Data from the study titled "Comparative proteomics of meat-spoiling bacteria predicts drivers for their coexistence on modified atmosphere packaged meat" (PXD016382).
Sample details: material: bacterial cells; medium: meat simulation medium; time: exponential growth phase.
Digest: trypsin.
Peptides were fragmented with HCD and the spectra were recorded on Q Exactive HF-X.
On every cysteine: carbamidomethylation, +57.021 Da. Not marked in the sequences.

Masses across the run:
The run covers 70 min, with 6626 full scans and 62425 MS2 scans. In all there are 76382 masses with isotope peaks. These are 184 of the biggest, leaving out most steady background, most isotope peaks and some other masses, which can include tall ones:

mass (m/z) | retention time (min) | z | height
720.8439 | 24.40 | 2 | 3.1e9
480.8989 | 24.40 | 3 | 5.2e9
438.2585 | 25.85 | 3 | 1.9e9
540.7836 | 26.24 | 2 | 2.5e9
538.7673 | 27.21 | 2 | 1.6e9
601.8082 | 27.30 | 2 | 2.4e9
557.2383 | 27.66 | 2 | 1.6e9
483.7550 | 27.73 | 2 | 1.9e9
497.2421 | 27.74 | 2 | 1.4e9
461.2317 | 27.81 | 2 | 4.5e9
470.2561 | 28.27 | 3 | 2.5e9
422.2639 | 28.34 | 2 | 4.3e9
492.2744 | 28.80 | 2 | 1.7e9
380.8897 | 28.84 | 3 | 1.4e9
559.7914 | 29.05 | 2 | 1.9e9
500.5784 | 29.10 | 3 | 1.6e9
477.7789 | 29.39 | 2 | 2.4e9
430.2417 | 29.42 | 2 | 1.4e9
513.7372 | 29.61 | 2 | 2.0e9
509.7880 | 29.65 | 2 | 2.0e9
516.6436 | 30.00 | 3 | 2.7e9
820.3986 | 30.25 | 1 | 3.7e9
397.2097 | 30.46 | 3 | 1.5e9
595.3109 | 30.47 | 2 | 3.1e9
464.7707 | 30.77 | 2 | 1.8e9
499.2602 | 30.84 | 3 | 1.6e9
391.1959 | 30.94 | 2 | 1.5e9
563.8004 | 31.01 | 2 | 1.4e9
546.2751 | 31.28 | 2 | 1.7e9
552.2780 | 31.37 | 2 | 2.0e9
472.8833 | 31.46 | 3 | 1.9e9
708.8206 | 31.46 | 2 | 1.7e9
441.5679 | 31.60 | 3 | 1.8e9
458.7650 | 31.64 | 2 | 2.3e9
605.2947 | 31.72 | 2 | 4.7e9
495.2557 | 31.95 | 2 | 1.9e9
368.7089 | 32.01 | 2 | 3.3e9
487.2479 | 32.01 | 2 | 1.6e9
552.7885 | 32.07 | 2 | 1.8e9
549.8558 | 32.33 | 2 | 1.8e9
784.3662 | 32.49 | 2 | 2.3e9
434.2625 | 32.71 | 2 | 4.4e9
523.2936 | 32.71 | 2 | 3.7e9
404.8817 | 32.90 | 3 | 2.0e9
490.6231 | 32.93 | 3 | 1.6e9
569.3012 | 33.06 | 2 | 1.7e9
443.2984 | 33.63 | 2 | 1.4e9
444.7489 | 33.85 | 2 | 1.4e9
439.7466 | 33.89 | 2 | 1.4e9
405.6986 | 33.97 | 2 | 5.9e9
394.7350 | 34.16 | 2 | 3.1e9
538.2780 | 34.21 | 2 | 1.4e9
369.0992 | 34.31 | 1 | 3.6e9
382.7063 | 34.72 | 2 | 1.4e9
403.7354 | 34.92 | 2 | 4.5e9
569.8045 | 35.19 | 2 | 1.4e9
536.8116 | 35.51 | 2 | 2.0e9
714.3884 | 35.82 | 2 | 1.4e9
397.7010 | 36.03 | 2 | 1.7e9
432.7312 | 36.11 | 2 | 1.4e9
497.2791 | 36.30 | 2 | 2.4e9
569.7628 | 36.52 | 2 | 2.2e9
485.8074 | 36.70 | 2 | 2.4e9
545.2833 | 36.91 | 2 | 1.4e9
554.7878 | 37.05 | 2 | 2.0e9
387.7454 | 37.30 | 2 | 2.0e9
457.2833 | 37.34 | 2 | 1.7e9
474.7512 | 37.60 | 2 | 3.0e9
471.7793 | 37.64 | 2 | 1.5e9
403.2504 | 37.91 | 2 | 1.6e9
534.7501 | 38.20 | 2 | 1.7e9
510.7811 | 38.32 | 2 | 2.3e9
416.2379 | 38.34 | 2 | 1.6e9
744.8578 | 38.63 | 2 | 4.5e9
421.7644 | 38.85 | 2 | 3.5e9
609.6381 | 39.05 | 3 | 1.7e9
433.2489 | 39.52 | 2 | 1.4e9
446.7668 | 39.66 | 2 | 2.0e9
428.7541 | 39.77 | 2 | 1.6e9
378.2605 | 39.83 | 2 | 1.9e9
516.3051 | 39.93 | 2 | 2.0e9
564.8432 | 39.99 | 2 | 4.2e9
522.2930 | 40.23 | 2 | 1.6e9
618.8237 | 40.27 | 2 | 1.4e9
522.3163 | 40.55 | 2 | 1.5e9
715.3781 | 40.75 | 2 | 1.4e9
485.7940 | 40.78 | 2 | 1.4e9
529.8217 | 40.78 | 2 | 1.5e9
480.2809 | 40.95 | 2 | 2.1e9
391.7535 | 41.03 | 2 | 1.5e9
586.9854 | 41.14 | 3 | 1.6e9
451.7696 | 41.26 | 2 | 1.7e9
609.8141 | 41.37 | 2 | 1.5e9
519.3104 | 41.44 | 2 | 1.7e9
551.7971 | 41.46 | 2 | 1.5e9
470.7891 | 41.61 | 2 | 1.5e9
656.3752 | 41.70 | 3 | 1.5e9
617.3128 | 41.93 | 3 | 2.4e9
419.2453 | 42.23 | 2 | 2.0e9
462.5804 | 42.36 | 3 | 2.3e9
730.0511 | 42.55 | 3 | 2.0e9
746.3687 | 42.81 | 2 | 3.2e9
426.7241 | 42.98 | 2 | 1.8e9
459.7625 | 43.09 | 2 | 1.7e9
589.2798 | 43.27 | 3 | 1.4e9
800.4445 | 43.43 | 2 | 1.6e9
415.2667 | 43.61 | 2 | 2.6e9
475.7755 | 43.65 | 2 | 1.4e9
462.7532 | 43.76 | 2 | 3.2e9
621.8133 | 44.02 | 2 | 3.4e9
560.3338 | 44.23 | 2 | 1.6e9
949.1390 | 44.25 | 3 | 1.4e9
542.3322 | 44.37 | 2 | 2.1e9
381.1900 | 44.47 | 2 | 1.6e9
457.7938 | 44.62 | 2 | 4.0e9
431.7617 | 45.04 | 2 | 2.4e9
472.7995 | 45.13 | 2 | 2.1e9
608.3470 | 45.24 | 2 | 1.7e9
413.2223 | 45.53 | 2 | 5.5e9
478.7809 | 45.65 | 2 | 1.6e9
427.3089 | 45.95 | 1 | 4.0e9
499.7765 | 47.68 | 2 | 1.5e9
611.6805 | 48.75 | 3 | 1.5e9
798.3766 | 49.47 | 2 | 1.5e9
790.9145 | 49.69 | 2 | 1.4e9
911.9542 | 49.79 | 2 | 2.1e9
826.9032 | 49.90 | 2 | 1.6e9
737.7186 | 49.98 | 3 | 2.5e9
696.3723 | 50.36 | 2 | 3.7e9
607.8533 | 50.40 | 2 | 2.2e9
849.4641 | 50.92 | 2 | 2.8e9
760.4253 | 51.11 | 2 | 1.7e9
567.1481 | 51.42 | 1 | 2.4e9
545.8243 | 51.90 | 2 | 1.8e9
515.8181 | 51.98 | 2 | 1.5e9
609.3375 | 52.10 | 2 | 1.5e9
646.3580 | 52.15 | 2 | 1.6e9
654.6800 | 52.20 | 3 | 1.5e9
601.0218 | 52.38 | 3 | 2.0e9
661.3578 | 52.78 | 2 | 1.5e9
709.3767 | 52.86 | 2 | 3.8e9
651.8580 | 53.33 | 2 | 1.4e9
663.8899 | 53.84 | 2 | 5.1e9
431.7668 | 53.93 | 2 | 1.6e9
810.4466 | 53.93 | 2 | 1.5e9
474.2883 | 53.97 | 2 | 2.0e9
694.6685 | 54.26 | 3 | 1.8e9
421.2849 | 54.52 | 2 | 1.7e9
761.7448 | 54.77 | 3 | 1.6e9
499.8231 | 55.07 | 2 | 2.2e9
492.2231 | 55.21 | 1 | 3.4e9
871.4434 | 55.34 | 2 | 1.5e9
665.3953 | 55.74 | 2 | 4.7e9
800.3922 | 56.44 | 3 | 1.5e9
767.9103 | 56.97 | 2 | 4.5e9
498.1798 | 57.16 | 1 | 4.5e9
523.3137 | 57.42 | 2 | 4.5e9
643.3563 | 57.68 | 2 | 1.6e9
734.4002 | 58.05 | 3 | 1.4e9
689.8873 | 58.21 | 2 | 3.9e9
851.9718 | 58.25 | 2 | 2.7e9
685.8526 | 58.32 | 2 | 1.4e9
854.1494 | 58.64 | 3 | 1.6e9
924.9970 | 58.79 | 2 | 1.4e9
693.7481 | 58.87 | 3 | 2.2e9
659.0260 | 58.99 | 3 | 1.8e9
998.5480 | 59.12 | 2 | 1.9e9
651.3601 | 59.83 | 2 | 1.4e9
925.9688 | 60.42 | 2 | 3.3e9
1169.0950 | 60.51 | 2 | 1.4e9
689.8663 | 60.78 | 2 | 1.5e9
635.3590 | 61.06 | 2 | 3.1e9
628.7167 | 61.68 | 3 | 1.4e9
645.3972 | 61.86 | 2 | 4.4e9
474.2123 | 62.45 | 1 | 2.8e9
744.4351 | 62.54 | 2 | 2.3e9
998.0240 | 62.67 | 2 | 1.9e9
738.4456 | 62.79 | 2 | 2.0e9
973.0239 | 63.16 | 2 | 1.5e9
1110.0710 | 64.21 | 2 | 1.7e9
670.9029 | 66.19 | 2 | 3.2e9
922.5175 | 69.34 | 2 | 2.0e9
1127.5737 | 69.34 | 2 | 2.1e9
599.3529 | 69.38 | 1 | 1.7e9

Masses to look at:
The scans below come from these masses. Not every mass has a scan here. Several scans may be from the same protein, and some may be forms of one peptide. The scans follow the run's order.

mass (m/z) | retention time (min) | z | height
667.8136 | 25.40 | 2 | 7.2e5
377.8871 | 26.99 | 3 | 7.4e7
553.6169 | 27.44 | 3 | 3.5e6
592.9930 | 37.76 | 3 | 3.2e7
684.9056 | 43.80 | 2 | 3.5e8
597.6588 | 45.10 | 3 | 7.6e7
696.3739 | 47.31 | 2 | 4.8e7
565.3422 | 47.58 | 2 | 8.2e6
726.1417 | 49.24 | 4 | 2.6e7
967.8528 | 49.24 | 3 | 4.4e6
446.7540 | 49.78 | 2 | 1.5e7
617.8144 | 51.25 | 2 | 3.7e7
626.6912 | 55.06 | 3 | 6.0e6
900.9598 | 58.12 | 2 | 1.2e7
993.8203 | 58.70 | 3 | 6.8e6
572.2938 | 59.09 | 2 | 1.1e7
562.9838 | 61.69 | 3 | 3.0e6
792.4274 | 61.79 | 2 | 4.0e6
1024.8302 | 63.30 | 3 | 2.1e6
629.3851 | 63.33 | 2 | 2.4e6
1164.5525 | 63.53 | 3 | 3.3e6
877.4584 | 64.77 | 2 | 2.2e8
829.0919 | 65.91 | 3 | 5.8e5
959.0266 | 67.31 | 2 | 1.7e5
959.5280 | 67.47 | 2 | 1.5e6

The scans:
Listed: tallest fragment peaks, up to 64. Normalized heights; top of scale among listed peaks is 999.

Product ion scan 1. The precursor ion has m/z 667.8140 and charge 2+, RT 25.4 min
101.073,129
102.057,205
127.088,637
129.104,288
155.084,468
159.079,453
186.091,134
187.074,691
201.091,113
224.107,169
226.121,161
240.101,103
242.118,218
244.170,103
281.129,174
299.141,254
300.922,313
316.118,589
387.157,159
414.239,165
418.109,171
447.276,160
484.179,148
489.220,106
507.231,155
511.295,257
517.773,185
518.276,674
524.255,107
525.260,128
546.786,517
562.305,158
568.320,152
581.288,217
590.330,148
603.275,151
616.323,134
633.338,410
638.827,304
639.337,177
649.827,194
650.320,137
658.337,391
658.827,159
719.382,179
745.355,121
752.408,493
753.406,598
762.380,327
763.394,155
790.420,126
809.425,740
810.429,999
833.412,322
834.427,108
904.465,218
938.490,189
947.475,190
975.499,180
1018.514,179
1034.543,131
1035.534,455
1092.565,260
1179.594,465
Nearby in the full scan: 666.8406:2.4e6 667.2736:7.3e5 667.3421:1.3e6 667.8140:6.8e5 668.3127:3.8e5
Rank 1: not identified

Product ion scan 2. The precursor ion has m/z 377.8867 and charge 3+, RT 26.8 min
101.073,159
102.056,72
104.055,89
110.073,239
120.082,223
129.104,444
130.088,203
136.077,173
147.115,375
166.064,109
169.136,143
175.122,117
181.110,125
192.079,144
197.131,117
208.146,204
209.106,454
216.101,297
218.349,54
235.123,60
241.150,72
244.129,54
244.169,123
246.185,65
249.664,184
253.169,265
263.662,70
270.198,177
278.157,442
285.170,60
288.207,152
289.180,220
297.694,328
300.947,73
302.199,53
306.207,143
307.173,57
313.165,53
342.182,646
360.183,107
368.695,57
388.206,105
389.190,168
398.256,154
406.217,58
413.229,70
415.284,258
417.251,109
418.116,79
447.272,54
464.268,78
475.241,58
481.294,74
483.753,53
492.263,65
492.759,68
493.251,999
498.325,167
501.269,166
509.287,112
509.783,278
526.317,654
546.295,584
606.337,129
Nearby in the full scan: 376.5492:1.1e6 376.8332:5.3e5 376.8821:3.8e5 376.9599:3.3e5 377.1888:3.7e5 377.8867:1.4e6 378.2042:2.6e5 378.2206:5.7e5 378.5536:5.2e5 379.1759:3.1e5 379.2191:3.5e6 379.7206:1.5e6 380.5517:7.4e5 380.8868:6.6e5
Rank 1: IRQQLSQMK - confident, 99%
Protein: Large ribosomal subunit protein bL35 (rpmI, A0AAW9JXS2)
Interpreted peaks: 101.073 Q immonium, 104.055 M immonium, 129.104 y1-H2O, 130.088 y1-NH3, 147.115 y1, 253.169 b2-NH3, 263.662 b4^2, 270.198 b2, 278.157 y2, 388.206 y3-H2O, 389.190 y3-NH3, 398.256 b3, 406.217 y3, 413.229 RQQ internal, 475.241 y4-H2O, 493.251 y4, 498.325 a4, 501.269 y8-NH3^2, 509.287 b4-NH3, 509.783 y8^2, 526.317 b4, 606.337 y5

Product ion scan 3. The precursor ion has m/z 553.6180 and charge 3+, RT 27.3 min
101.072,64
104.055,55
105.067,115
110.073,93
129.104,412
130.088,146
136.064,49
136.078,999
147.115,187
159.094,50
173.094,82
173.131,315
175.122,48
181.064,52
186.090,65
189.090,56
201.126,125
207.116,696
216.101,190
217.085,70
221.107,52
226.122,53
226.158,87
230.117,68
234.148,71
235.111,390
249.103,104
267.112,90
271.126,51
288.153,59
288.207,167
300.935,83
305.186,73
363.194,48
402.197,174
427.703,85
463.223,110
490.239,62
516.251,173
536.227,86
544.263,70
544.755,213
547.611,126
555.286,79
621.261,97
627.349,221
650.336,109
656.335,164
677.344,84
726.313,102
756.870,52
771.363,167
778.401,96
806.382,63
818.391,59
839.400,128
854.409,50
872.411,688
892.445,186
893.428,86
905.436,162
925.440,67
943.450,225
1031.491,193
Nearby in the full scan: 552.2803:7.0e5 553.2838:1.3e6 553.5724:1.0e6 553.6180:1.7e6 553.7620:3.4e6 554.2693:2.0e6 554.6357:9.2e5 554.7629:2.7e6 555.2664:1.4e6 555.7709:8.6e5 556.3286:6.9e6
Rank 1: MRNPKPQEWQSEK with an M+1 precursor - confident, 99%
Protein: Anaerobic ribonucleoside-triphosphate reductase-activating protein (nrdG, A0AAW9K8H6)
Interpreted peaks: 101.072 Q immonium, 104.055 M immonium, 129.104 y1-H2O, 130.088 y1-NH3, 136.064 b2-NH3^2, 147.115 y1, 159.094 W immonium, 173.094 y3-H2O^2, 271.126 b2-NH3, 288.153 b2, 363.194 y3, 402.197 b3, 516.251 y8^2, 547.611 precursor-NH3^3, 627.349 b5, 677.344 y5, 806.382 y6, 1031.491 y8

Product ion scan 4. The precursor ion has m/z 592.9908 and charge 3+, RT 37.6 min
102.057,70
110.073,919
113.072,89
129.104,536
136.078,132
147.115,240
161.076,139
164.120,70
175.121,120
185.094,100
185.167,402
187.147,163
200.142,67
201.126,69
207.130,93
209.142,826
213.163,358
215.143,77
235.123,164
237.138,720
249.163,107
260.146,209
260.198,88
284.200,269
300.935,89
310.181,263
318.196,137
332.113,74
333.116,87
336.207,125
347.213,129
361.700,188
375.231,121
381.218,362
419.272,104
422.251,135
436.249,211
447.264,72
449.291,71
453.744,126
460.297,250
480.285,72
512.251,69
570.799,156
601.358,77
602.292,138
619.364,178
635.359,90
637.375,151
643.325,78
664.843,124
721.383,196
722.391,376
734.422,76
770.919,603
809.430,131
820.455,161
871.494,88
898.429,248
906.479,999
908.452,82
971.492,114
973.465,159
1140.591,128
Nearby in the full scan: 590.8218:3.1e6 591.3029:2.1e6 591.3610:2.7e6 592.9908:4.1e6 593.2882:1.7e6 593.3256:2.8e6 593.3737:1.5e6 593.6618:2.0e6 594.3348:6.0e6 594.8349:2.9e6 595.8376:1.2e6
Rank 1: HVVITSPHPSPLSSYR - confident, 99%
Protein: Uracil-DNA glycosylase (ung, A0AAW9JPT5)
Interpreted peaks: 110.073 H immonium, 136.078 Y immonium, 175.121 y1, 185.094 SP internal, 185.167 VI-CO internal, 187.147 IT-CO internal, 201.126 LS internal, 209.142 a2, 213.163 VI internal, 215.143 IT internal, 235.123 PH internal, 237.138 b2, 318.196 b3-H2O, 336.207 b3, 361.700 y6^2, 436.249 b8^2, 449.291 b4, 453.744 y8^2, 512.251 y4, 570.799 y10^2, 619.364 b6-H2O, 637.375 b6, 664.843 y12^2, 721.383 y13^2, 722.391 y6, 734.422 b7, 770.919 y14^2, 809.430 y7, 820.455 y15^2, 871.494 b8, 906.479 y8, 1140.591 y10

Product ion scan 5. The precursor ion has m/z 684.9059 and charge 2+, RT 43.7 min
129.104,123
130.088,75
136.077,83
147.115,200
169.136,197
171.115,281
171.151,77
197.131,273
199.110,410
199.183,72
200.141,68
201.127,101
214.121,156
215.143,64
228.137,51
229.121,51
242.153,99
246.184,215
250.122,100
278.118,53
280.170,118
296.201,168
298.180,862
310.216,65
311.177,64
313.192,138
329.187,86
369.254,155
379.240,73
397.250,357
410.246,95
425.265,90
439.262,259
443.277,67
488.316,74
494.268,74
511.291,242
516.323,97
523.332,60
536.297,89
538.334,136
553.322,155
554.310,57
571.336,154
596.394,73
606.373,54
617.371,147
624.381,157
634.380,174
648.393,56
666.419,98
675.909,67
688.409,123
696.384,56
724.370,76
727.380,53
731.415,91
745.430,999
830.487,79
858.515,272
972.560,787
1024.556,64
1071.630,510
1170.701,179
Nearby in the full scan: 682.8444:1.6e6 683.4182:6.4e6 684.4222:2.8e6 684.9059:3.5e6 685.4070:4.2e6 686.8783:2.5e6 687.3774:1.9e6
Rank 1: TPVVNIGATGNVVK - confident, 99%
Protein: Peptidoglycan binding-like domain-containing protein (BN424_mp0034, A0A1Z5AWZ8)
Interpreted peaks: 129.104 y1-H2O, 130.088 y1-NH3, 147.115 y1, 169.136 PV-CO internal, 171.115 a2, 197.131 PV internal, 199.110 b2, 200.141 NI-CO internal, 214.121 VN internal, 228.137 NI internal, 242.153 IGA internal, 246.184 y2, 280.170 b3-H2O, 296.201 PVV internal, 298.180 b3, 313.192 VVN internal, 369.254 a4, 379.240 b4-H2O, 397.250 b4, 410.246 PVVN internal, 494.268 b5-NH3, 511.291 b5, 516.323 y5, 523.332 PVVNI internal, 606.373 b6-H2O, 617.371 y6, 624.381 b6, 634.380 y13^2, 688.409 y7, 745.430 y8, 858.515 y9, 972.560 y10, 1024.556 b11, 1071.630 y11, 1170.701 y12

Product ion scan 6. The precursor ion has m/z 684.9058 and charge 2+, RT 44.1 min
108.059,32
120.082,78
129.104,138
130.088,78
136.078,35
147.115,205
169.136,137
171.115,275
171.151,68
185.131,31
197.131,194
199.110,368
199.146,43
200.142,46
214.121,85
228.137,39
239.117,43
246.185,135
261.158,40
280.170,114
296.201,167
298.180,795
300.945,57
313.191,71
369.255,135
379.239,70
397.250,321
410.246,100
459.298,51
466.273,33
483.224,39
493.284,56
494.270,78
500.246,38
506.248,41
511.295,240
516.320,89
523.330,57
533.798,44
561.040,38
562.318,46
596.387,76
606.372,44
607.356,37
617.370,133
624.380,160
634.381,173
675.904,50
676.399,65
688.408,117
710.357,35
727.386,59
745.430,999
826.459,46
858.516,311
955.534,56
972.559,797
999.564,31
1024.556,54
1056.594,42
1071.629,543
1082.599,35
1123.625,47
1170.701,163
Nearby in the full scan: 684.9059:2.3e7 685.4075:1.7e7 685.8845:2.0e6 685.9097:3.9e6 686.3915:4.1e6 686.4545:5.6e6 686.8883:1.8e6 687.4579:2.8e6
Same precursor as scan 5 and at about the same time. Shared peaks include scan 5's y6, y7, y8, y9, y10, y11, y12 and y13^2.
Rank 1: TPVVNIGATGNVVK - confident, 99%
Protein: Peptidoglycan binding-like domain-containing protein (BN424_mp0034, A0A1Z5AWZ8)
Interpreted peaks: 129.104 y1-H2O, 130.088 y1-NH3, 147.115 y1, 169.136 PV-CO internal, 171.115 a2, 171.151 VV-CO internal, 197.131 PV internal, 199.110 b2, 199.146 VV internal, 200.142 NI-CO internal, 214.121 VN internal, 228.137 NI internal, 246.185 y2, 280.170 b3-H2O, 296.201 PVV internal, 298.180 b3, 313.191 VVN internal, 369.255 a4, 379.239 b4-H2O, 397.250 b4, 410.246 PVVN internal, 459.298 y4, 493.284 b5-H2O, 494.270 b5-NH3, 511.295 b5, 516.320 y5, 523.330 PVVNI internal, 596.387 a6, 606.372 b6-H2O, 607.356 b6-NH3, 617.370 y6, 624.380 b6, 634.381 y13^2, 675.904 precursor-H2O^2, 676.399 precursor-H2O^2 M+1, 688.408 y7, 745.430 y8, 858.516 y9, 955.534 y10-NH3, 972.559 y10, 1024.556 b11, 1071.629 y11, 1123.625 b12, 1170.701 y12

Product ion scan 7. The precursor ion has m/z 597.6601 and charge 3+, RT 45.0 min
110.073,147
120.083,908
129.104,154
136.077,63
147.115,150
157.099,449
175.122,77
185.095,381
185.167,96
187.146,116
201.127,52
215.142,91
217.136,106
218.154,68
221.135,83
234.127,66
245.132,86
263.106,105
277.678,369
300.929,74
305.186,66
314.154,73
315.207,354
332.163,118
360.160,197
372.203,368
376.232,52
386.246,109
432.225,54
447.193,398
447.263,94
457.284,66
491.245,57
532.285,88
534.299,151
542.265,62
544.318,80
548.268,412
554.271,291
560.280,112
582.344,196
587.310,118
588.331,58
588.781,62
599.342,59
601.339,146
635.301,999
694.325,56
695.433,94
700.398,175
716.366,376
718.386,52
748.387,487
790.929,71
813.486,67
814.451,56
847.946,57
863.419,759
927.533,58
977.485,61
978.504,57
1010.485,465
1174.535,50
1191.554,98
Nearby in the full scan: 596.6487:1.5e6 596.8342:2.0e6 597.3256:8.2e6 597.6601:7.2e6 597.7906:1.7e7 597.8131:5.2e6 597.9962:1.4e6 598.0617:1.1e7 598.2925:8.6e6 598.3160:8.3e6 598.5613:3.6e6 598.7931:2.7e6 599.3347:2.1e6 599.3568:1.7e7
Rank 1: no peptide assigned

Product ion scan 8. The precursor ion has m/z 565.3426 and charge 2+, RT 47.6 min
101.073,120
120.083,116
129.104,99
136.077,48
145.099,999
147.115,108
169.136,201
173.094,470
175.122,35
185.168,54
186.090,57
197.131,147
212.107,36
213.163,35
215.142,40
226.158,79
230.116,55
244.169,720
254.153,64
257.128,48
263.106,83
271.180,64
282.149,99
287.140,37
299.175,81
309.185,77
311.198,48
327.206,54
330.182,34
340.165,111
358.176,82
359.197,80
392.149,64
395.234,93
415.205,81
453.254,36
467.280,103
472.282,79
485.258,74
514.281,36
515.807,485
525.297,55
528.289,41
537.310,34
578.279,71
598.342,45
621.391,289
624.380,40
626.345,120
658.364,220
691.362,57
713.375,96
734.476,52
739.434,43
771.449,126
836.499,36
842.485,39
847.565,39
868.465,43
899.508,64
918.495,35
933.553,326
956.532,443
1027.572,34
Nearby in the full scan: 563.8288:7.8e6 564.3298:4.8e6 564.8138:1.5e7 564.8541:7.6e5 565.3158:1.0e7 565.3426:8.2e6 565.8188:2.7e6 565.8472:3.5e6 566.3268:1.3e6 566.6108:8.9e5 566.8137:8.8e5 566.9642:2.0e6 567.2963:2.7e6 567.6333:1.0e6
Rank 1: VPPSLVNIYK - confident, 99%
Protein: Uracil-DNA glycosylase (ung, A0AAW9JPT5)
Interpreted peaks: 129.104 y1-H2O, 136.077 Y immonium, 147.115 y1, 169.136 a2, 197.131 b2, 467.280 y8^2, 515.807 y9^2, 537.310 y4, 836.499 y7, 933.553 y8
Probable second peptide in the scan: TAGGAIWLDPK [z=2] - 173.094 b2, 230.116 b3, 244.169 y2, 287.140 b4, 358.176 b5, 359.197 y3, 472.282 y4, 658.364 y5, 771.449 y6, 842.485 y7, 899.508 y8, 956.532 y9, 1027.572 y10

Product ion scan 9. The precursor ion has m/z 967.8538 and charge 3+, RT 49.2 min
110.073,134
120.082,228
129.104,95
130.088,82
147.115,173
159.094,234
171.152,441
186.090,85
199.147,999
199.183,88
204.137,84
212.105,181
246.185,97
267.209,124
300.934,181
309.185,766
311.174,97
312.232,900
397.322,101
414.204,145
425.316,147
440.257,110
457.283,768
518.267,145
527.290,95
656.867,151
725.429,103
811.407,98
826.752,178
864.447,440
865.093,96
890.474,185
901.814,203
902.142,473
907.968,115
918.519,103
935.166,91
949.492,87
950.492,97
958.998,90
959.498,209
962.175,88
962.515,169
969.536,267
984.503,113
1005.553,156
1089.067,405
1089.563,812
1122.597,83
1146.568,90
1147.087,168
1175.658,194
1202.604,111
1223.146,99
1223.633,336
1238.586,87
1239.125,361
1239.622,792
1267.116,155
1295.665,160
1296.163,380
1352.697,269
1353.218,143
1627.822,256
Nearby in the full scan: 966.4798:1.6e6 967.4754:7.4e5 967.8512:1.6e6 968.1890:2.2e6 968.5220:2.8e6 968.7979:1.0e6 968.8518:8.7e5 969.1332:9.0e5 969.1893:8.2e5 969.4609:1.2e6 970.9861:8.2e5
Rank 1: VVILGQDPYHGPNQAHGLSFSVQPNVK - confident, 99%
Protein: Uracil-DNA glycosylase (ung, A0AAW9JPT5)
Interpreted peaks: 110.073 H immonium, 120.082 F immonium, 129.104 y1-H2O, 130.088 y1-NH3, 147.115 y1, 171.152 a2, 186.090 GQ internal, 199.147 b2, 212.105 PN internal, 246.185 y2, 311.174 PNV internal, 312.232 b3, 397.322 a4, 414.204 LGQD internal, 425.316 b4, 440.257 y4-NH3, 457.283 y4, 656.867 y12^2, 725.429 b7, 890.474 y17^2, 918.519 y8, 950.492 y18-NH3^2, 958.998 y18^2, 962.175 precursor-NH3^3, 962.515 precursor-NH3^3 M+1, 1005.553 y9, 1089.067 y20^2, 1089.563 y20^2 M+1, 1122.597 b10, 1146.568 y21^2, 1175.658 y11, 1223.146 b23^2, 1239.125 y23^2, 1239.622 y23^2 M+1, 1295.665 y24^2, 1296.163 y24^2 M+1

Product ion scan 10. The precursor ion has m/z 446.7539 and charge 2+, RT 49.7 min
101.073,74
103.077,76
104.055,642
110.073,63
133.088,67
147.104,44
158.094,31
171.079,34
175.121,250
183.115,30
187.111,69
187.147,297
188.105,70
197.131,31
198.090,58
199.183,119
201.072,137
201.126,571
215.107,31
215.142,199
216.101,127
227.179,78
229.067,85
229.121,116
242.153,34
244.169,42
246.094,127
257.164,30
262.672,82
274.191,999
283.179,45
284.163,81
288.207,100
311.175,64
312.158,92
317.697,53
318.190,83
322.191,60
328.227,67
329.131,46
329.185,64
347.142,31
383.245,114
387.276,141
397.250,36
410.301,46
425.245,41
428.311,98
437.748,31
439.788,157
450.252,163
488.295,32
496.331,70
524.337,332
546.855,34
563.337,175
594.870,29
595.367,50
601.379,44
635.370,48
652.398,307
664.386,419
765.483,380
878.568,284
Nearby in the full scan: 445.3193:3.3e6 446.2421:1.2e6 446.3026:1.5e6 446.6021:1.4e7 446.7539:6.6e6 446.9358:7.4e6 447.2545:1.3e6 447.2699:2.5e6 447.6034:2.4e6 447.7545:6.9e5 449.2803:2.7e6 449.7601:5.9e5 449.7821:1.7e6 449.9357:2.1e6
Rank 1: DLTLQFR - confident, 99%
Protein: Anaerobic ribonucleoside-triphosphate reductase-activating protein (nrdG, A0AAW9K8H6)
Interpreted peaks: 101.073 Q immonium, 158.094 y1-NH3, 175.121 y1, 201.126 a2, 229.121 b2, 312.158 b3-H2O, 322.191 y2, 328.227 LTL internal, 425.245 b4-H2O, 437.748 precursor-H2O^2, 450.252 y3, 563.337 y4, 664.386 y5
Probable second peptide in the scan: MNTLLLQHVIR [z=3] - 246.094 b2, 288.207 y2, 347.142 b3, 387.276 y3, 524.337 y4, 652.398 y5, 765.483 y6, 878.568 y7

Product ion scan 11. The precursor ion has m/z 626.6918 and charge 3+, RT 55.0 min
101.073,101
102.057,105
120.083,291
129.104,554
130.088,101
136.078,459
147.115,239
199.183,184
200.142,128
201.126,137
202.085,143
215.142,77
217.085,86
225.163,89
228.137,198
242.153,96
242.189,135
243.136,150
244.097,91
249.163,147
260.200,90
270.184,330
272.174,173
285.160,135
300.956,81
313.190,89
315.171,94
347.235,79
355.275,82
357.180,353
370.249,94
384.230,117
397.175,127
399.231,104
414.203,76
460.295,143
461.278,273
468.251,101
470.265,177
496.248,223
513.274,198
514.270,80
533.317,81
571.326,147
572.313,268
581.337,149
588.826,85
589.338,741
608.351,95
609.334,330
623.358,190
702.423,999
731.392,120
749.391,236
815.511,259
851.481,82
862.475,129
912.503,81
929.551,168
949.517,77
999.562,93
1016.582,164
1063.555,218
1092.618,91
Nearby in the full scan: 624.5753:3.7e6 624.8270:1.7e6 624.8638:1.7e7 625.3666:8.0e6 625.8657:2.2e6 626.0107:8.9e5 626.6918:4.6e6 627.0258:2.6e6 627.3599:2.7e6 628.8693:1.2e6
Rank 1: LKQYSELSNLLQNSLK - confident, 99%
Protein: Uncharacterized protein (RAK27_07715, A0AAW9K102)
Interpreted peaks: 101.073 Q immonium, 102.057 E immonium, 129.104 y1-H2O, 130.088 y1-NH3, 136.078 Y immonium, 147.115 y1, 200.142 NL-CO internal, 201.126 LS internal, 202.085 SN internal, 215.142 EL-CO internal, 217.085 SE internal, 225.163 b2-NH3, 228.137 NL internal, 242.153 LQ internal, 242.189 b2, 243.136 EL internal, 260.200 y2, 315.171 LSN internal, 347.235 y3, 370.249 b3, 461.278 y4, 533.317 b4, 571.326 y5-H2O, 572.313 y5-NH3, 588.826 b10^2, 589.338 y5, 702.423 y6, 731.392 b6-H2O, 749.391 b6, 815.511 y7, 862.475 b7, 929.551 y8, 949.517 b8, 999.562 y9-NH3, 1016.582 y9, 1063.555 b9

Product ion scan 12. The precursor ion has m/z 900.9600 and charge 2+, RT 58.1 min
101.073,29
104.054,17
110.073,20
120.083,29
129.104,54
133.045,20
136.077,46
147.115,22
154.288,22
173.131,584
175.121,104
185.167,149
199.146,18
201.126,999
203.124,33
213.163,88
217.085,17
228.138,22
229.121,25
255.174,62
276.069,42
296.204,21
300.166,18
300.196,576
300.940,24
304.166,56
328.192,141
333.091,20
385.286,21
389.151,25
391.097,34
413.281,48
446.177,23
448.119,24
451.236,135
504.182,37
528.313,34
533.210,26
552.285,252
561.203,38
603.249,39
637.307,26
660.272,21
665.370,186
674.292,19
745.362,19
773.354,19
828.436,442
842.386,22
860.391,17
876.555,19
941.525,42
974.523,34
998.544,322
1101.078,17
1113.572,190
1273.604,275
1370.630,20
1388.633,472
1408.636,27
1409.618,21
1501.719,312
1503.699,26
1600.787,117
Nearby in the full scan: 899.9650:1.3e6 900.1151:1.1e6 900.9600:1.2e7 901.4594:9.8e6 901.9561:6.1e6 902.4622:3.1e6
Rank 1: TVVLDCDGIYLTFER - confident, 99%
Protein: Preprotein translocase subunit YajC (yajC, A0AAW9JRY1)
Interpreted peaks: 120.083 F immonium, 133.045 C(cam) immonium, 136.077 Y immonium, 173.131 a2, 175.121 y1, 185.167 VL-CO internal, 199.146 VV internal, 201.126 b2, 213.163 VL internal, 229.121 LD internal, 276.069 DC internal, 300.196 b3, 304.166 y2, 328.192 VLD internal, 333.091 CDG internal, 385.286 a4, 389.151 LDC internal, 391.097 DCD internal, 413.281 b4, 446.177 CDGI internal, 448.119 DCDG internal, 451.236 y3, 504.182 LDCD internal, 528.313 b5, 552.285 y4, 637.307 y10^2, 665.370 y5, 828.436 y6, 842.386 b8-H2O, 860.391 b8, 941.525 y7, 998.544 y8, 1113.572 y9, 1273.604 y10, 1370.630 y11-H2O, 1388.633 y11, 1501.719 y12, 1600.787 y13

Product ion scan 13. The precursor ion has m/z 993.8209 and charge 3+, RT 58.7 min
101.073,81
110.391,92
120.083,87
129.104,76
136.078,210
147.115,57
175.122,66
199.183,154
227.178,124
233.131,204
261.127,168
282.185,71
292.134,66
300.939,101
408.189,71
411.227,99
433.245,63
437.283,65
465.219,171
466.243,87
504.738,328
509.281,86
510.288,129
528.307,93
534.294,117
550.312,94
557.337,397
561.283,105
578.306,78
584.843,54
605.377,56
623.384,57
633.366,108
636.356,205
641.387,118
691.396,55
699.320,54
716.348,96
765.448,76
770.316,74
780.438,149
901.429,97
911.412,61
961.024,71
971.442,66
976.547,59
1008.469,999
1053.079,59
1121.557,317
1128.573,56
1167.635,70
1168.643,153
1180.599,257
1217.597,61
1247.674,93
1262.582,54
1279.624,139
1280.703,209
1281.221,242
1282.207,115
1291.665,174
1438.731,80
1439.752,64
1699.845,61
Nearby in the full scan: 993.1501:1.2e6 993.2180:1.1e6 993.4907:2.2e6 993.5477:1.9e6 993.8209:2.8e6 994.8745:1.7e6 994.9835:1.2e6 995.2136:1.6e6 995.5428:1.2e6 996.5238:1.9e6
Rank 1: TMQQNLNASYQPYFGILPCDGIYQR with an M+2 precursor - fairly confident, 90%
Protein: Peptidoglycan binding-like domain-containing protein (BN424_mp0034, A0A1Z5AWZ8)
Interpreted peaks: 101.073 Q immonium, 120.083 F immonium, 136.078 Y immonium, 175.122 y1, 465.219 PYFG internal, 466.243 y3, 504.738 y8^2, 561.283 y9^2, 578.306 PYFGI internal, 636.356 y5, 699.320 b6-NH3, 716.348 b6, 901.429 b8, 911.412 y7, 971.442 b9-NH3, 1008.469 y8, 1121.557 y9, 1291.665 y11, 1438.731 y12

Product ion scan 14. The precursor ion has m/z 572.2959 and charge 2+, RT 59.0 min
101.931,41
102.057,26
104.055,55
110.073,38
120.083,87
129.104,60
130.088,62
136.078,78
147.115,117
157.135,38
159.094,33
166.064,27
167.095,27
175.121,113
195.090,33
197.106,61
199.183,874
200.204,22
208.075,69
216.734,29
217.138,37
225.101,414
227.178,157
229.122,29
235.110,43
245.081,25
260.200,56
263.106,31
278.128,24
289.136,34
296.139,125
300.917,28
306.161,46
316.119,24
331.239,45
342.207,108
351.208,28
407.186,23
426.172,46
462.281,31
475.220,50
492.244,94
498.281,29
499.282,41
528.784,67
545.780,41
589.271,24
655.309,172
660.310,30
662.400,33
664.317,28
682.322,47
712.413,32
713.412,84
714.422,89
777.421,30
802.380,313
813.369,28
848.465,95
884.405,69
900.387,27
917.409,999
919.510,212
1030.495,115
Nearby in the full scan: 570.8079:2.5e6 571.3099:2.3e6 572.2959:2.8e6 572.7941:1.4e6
Rank 1: LIDFYWMR - confident, 99%
Protein: Uncharacterized protein (RAK27_07715, A0AAW9K102)
Interpreted peaks: 104.055 M immonium, 120.083 F immonium, 136.078 Y immonium, 159.094 W immonium, 175.121 y1, 199.183 a2, 227.178 b2, 229.122 ID internal, 235.110 DF-CO internal, 263.106 DF internal, 289.136 y2-NH3, 306.161 y2, 342.207 b3, 426.172 DFY internal, 475.220 y3-NH3, 492.244 y3, 655.309 y4, 802.380 y5, 900.387 y6-NH3, 917.409 y6, 1030.495 y7
Probable second peptide in the scan: EDAITLFGFK [z=2] - 147.115 y1, 245.081 b2, 316.119 b3, 351.208 y3, 498.281 y4, 712.413 y6

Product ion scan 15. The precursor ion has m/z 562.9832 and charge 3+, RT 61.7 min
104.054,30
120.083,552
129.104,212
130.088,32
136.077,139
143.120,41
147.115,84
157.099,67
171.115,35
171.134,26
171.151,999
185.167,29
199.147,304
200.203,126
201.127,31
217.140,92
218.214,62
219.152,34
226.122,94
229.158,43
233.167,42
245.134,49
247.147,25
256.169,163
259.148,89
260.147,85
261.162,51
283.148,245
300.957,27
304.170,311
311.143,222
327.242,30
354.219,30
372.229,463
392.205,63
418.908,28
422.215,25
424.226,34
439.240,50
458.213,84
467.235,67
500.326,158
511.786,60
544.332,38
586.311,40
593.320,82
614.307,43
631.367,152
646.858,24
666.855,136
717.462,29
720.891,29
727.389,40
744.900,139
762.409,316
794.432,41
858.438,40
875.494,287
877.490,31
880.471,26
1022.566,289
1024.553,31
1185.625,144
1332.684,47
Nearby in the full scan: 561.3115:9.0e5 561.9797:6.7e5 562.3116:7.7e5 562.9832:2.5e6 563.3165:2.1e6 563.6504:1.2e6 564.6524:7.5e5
Rank 1: VVGVFYFLMMKPQK - confident, 99%
Protein: Preprotein translocase subunit YajC (yajC, A0AAW9JRY1)
Interpreted peaks: 104.054 M immonium, 120.083 F immonium, 129.104 y1-H2O, 130.088 y1-NH3, 136.077 Y immonium, 147.115 y1, 157.099 VG internal, 171.151 a2, 199.147 b2, 217.140 LM-CO internal, 219.152 VF-CO internal, 226.122 PQ internal, 233.167 FL-CO internal, 245.134 LM internal, 247.147 VF internal, 256.169 b3, 260.147 MK internal, 261.162 FL internal, 283.148 FY-CO internal, 304.170 GVF internal, 311.143 FY internal, 354.219 y3-H2O, 372.229 y3, 392.205 FLM internal, 424.226 YFL internal, 458.213 FYF internal, 467.235 GVFY internal, 500.326 y4, 511.786 y8^2, 593.320 y9^2, 631.367 y5, 666.855 y10^2, 744.900 y12^2, 762.409 y6, 794.432 y13^2, 875.494 y7, 1022.566 y8, 1185.625 y9

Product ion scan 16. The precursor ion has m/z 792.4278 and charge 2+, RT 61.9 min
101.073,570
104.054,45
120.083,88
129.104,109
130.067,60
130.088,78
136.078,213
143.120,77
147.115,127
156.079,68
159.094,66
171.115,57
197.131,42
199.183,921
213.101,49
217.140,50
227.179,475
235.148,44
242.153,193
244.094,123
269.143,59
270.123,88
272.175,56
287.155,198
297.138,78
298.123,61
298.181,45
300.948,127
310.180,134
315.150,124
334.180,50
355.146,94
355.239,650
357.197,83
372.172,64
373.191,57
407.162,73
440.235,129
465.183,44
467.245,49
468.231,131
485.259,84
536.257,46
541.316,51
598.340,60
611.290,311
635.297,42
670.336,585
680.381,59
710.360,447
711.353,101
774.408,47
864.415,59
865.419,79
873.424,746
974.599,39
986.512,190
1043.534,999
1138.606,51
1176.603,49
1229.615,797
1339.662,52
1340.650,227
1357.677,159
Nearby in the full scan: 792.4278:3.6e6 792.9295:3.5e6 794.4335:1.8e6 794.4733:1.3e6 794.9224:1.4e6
Rank 1: IIQWGLYVN[Ammonia-loss]GFYK - leaning, 70%
Protein: Peptidoglycan binding-like domain-containing protein (BN424_mp0034, A0A1Z5AWZ8), if the peptide is right
Interpreted peaks: 101.073 Q immonium, 120.083 F immonium, 129.104 y1-H2O, 130.088 y1-NH3, 136.078 Y immonium, 143.120 GL-CO internal, 147.115 y1, 159.094 W immonium, 171.115 GL internal, 199.183 a2, 227.179 b2, 242.153 IQ internal, 287.155 QW-CO internal, 310.180 y2, 315.150 QW internal, 334.180 GLY internal, 355.239 b3, 357.197 WGL internal, 372.172 QWG internal, 465.183 N[Ammonia-loss]GFY internal, 485.259 IQWG internal, 541.316 b4, 598.340 b5, 611.290 y5, 710.360 y6, 873.424 y7, 986.512 y8, 1043.534 y9, 1229.615 y10, 1340.650 y11-NH3, 1357.677 y11

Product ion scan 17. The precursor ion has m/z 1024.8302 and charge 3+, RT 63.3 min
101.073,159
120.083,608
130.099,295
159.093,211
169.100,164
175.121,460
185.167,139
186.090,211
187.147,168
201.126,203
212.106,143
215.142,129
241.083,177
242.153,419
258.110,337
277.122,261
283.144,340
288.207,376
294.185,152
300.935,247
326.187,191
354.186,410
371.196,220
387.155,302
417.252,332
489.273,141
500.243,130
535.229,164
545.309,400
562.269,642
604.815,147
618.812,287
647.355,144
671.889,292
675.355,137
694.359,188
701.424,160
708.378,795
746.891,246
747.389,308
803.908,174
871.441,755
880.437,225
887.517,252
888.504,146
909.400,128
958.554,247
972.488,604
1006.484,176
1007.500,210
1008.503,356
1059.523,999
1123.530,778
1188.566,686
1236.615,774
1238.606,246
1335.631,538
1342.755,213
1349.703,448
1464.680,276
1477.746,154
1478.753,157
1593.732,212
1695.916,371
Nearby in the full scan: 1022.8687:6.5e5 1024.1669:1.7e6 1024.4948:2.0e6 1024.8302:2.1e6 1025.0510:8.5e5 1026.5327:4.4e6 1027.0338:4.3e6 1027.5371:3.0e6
Rank 1: TIIHNDWQDILQEEFESTYYQELR with an M+2 precursor - fairly confident, 95%
Protein: Uracil-DNA glycosylase (ung, A0AAW9JPT5)
Interpreted peaks: 101.073 Q immonium, 120.083 F immonium, 159.093 W immonium, 175.121 y1, 187.147 a2, 215.142 b2, 242.153 LQ internal, 258.110 QE internal, 277.122 EF internal, 288.207 y2, 371.196 LQE internal, 387.155 QEE internal, 417.252 y3, 500.243 LQEE internal, 545.309 y4, 562.269 b9^2, 618.812 b10^2, 675.355 b11^2, 694.359 b6, 708.378 y5, 803.908 b13^2, 871.441 y6, 880.437 b7, 972.488 y7, 1006.484 b16^2, 1008.503 b8, 1059.523 y8, 1123.530 b9, 1188.566 y9, 1236.615 b10, 1335.631 y10, 1349.703 b11, 1464.680 y11, 1477.746 b12, 1478.753 b12 M+1, 1593.732 y12

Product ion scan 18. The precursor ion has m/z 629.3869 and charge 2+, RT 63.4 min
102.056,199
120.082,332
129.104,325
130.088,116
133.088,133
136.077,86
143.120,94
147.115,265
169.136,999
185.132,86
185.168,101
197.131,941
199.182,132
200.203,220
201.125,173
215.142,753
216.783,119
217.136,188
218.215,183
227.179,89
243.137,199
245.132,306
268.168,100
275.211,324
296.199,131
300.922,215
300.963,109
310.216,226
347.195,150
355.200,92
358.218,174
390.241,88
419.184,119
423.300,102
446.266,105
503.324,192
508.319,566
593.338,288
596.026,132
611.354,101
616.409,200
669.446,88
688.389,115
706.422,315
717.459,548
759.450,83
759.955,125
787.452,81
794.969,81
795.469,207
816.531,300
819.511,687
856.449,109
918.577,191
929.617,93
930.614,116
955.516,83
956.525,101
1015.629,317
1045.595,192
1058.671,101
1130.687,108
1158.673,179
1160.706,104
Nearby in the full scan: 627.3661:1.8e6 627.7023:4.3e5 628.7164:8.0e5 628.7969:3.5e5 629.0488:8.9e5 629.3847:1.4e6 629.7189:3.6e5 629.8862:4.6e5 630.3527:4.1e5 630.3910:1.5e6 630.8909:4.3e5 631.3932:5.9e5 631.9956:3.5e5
Rank 1: ELPVLLFVAEK - confident, 99%
Protein: Alpha/beta hydrolase (RAK27_00125, A0AAW9JXH2)
Interpreted peaks: 102.056 a1, 120.082 F immonium, 129.104 y1-H2O, 130.088 y1-NH3, 147.115 y1, 215.142 a2, 243.137 b2, 310.216 LPV internal, 347.195 y3, 423.300 LPVL internal, 446.266 y4, 508.319 y9^2, 593.338 y5, 669.446 PVLLFV internal, 706.422 y6, 819.511 y7, 918.577 y8, 1015.629 y9

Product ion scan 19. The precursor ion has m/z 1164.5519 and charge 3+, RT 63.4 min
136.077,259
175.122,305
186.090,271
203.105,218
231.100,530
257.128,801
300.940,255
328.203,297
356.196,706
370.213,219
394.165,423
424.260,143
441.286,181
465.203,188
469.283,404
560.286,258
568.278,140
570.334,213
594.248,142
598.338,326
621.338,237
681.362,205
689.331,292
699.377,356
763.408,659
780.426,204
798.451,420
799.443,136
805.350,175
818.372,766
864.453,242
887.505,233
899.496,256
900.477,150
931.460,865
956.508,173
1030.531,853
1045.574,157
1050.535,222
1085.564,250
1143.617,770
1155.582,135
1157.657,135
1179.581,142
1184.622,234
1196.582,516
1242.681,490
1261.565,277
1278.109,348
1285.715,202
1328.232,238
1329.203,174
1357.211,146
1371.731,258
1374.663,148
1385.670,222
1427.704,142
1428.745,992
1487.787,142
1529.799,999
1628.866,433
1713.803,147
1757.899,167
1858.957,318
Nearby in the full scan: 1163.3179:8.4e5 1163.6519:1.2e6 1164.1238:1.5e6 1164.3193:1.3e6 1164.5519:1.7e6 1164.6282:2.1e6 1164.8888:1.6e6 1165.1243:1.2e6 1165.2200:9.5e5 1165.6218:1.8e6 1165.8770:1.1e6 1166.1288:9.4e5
Rank 1: TEYAEQTIYPSMNHIWEAFEWTPYEQVK with an M+1 precursor - fairly confident, 90%
Protein: Uracil-DNA glycosylase (ung, A0AAW9JPT5)
Interpreted peaks: 136.077 Y immonium, 203.105 a2, 231.100 b2, 394.165 b3, 465.203 b4, 594.248 b5, 763.408 y6, 805.350 b7-H2O, 864.453 y7, 1050.535 y8, 1179.581 y9, 1278.109 y20^2

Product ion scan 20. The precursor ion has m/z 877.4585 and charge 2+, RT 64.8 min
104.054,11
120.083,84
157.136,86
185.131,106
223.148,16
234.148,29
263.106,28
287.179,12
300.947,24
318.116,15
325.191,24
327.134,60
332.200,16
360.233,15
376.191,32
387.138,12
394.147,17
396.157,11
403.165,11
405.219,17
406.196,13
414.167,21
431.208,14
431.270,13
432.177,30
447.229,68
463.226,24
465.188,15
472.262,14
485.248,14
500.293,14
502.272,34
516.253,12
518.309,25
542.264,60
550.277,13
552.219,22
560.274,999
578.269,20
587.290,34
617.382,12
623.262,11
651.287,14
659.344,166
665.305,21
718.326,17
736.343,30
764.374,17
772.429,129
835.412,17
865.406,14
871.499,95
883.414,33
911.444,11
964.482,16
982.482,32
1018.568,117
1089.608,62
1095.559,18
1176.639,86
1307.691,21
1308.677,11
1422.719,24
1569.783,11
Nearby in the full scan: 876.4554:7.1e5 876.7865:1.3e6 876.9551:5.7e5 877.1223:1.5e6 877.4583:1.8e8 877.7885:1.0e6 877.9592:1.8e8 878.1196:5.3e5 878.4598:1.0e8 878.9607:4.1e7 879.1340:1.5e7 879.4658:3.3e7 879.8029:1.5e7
Rank 1: ALFDMSAFVLVPGGDSK - confident, 99%
Protein: Peptidoglycan binding-like domain-containing protein (BN424_mp0034, A0A1Z5AWZ8)
Interpreted peaks: 104.054 M immonium, 120.083 F immonium, 157.136 a2, 185.131 b2, 234.148 y2, 263.106 FD internal, 327.134 PGGD internal, 332.200 b3, 360.233 FVL internal, 376.191 LFD internal, 394.147 FDM internal, 405.219 SAFV internal, 406.196 y4, 414.167 PGGDS internal, 431.270 AFVL internal, 447.229 b4, 542.264 y6-H2O, 550.277 a5, 560.274 y6, 578.269 b5, 659.344 y7, 665.305 b6, 718.326 b7-H2O, 736.343 b7, 772.429 y8, 865.406 b8-H2O, 871.499 y9, 883.414 b8, 982.482 b9, 1018.568 y10, 1089.608 y11, 1095.559 b10, 1176.639 y12, 1307.691 y13, 1422.719 y14, 1569.783 y15

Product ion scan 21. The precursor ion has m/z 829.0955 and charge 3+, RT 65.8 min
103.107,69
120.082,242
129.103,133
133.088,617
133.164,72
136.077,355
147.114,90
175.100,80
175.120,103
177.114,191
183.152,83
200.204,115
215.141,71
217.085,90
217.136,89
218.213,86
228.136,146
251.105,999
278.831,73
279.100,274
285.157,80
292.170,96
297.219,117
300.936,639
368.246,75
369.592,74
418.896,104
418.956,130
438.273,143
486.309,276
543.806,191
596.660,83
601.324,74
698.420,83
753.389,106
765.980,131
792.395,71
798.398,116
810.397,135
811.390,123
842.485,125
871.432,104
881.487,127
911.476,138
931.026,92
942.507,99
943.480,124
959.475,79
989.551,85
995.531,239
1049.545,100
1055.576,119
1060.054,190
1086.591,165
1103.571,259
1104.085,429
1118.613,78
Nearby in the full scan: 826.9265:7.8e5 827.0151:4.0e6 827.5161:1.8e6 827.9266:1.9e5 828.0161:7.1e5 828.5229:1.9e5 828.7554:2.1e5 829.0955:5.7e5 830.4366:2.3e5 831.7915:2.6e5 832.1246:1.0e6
Rank 1: DYSEEVLDHIEVIEDFIYKK with an M+1 precursor - confident, 99%
Protein: Uncharacterized protein (RAK27_07715, A0AAW9K102)
Interpreted peaks: 120.082 F immonium, 129.103 y1-H2O, 136.077 Y immonium, 147.114 y1, 251.105 a2, 279.100 b2, 438.273 y3, 698.420 y5, 881.487 y14^2, 931.026 y15^2, 942.507 y7, 995.531 y16^2, 1055.576 y8, 1060.054 y17^2, 1103.571 y18^2

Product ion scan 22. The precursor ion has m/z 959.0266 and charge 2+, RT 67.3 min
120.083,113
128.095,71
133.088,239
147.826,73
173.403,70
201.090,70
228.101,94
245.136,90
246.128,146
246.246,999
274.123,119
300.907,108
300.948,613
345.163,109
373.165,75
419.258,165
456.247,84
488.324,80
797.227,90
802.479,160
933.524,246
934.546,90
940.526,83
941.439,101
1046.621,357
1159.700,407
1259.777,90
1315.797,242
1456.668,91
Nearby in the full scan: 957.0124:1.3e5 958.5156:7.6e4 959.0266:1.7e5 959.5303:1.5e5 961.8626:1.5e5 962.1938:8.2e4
Rank 1: SWAEQGVLLMNTVLTVR - fairly confident, 90%
Protein: Uracil-DNA glycosylase (ung, A0AAW9JPT5)
Interpreted peaks: 246.128 a2, 274.123 b2, 345.163 b3, 488.324 y4, 802.479 y7, 933.524 y8, 1046.621 y9, 1159.700 y10, 1315.797 y12

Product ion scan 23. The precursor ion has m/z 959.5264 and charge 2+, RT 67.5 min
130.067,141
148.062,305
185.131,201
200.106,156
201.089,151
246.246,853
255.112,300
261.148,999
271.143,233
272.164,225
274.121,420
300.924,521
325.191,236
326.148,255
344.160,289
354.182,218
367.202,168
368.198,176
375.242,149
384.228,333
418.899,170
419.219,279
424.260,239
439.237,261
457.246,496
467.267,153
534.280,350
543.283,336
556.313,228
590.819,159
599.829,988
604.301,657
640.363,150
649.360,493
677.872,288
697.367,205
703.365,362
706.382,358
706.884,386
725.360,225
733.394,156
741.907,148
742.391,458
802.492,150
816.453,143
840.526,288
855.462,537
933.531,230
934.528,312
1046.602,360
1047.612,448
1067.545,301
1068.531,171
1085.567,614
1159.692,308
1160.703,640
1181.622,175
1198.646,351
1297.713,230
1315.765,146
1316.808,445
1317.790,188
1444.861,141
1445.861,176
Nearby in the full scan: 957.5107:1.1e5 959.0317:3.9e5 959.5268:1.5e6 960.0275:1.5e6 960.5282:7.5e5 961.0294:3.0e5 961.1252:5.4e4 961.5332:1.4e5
Rank 1: SWAEQGVLLMNTVLTVR with an M+1 precursor - tentative, 50% or SWAEQ[Deamidated]GVLLMNTVLTVR - doubtful, 10%
The 1 Da shift has two readings: isotope or deamidation.
Protein: Uracil-DNA glycosylase (ung, A0AAW9JPT5), if the peptide is right
Interpreted peaks, assuming the first: 274.121 b2, 375.242 y3, 467.267 y8^2, 802.492 y7, 933.531 y8, 934.528 y8 M+1, 1046.602 y9, 1047.612 y9 M+1, 1159.692 y10, 1160.703 y10 M+1, 1315.765 y12

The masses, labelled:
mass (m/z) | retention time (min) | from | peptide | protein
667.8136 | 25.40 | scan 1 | unknown | -
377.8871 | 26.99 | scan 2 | IRQQLSQMK | rpmI
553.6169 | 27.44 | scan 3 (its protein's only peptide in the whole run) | MRNPKPQEWQSEK with an M+1 precursor | nrdG (rests on one peptide)
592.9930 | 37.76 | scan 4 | HVVITSPHPSPLSSYR | ung
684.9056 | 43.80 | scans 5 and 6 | TPVVNIGATGNVVK | Peptidoglycan binding-like domain-containing protein (A0A1Z5AWZ8)
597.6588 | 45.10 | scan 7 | unknown | -
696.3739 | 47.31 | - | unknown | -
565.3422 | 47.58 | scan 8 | VPPSLVNIYK | ung
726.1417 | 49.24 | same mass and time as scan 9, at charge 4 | VVILGQDPYHGPNQAHGLSFSVQPNVK | ung
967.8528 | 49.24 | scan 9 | VVILGQDPYHGPNQAHGLSFSVQPNVK | ung
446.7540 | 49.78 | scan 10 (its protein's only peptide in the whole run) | DLTLQFR | nrdG (rests on one peptide)
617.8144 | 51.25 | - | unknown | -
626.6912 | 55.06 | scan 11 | LKQYSELSNLLQNSLK | Uncharacterized protein (A0AAW9K102)
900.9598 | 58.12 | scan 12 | TVVLDCDGIYLTFER | yajC
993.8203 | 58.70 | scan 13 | TMQQNLNASYQPYFGILPCDGIYQR with an M+2 precursor | Peptidoglycan binding-like domain-containing protein (A0A1Z5AWZ8)
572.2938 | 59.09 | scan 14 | LIDFYWMR | Uncharacterized protein (A0AAW9K102)
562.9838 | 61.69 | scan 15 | VVGVFYFLMMKPQK | yajC
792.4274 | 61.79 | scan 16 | IIQWGLYVN[Ammonia-loss]GFYK (uncertain) | Peptidoglycan binding-like domain-containing protein (A0A1Z5AWZ8), if the peptide is right
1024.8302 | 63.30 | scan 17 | TIIHNDWQDILQEEFESTYYQELR with an M+2 precursor | ung
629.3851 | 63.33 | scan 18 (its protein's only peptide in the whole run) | ELPVLLFVAEK | Alpha/beta hydrolase (A0AAW9JXH2) (rests on one peptide)
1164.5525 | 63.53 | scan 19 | TEYAEQTIYPSMNHIWEAFEWTPYEQVK with an M+1 precursor | ung
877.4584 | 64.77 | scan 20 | ALFDMSAFVLVPGGDSK | Peptidoglycan binding-like domain-containing protein (A0A1Z5AWZ8)
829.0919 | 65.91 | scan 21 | DYSEEVLDHIEVIEDFIYKK with an M+1 precursor | Uncharacterized protein (A0AAW9K102)
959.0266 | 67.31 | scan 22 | SWAEQGVLLMNTVLTVR | ung
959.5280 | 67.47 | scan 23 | SWAEQGVLLMNTVLTVR with an M+1 precursor (only a guess) | ung, if the peptide is right

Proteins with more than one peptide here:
- Scans 3 and 10: 2 peptides of Anaerobic ribonucleoside-triphosphate reductase-activating protein (nrdG, A0AAW9K8H6). These scans cover residues 1-13 and 153-159 of its 185 residues.
- Scans 4, 8, 9, 17, 19 and 22: 6 peptides of Uracil-DNA glycosylase (ung, A0AAW9JPT5). These scans cover residues 3-26, 31-95, 113-129 and 180-195 of its 226 residues. Scan 23 may belong here too.
- Scans 5, 6, 13 and 20: 3 peptides of Peptidoglycan binding-like domain-containing protein (BN424_mp0034, A0A1Z5AWZ8). These scans cover residues 64-80, 83-107 and 140-153 of its 177 residues. Scan 16 may belong here too.
- Scans 11, 14 and 21: 3 peptides of Uncharacterized protein (RAK27_07715, A0AAW9K102). These scans cover residues 22-29, 38-57 and 84-99 of its 99 residues.
- Scans 12 and 15: 2 peptides of Preprotein translocase subunit YajC (yajC, A0AAW9JRY1). These scans cover residues 13-26 and 64-78 of its 125 residues.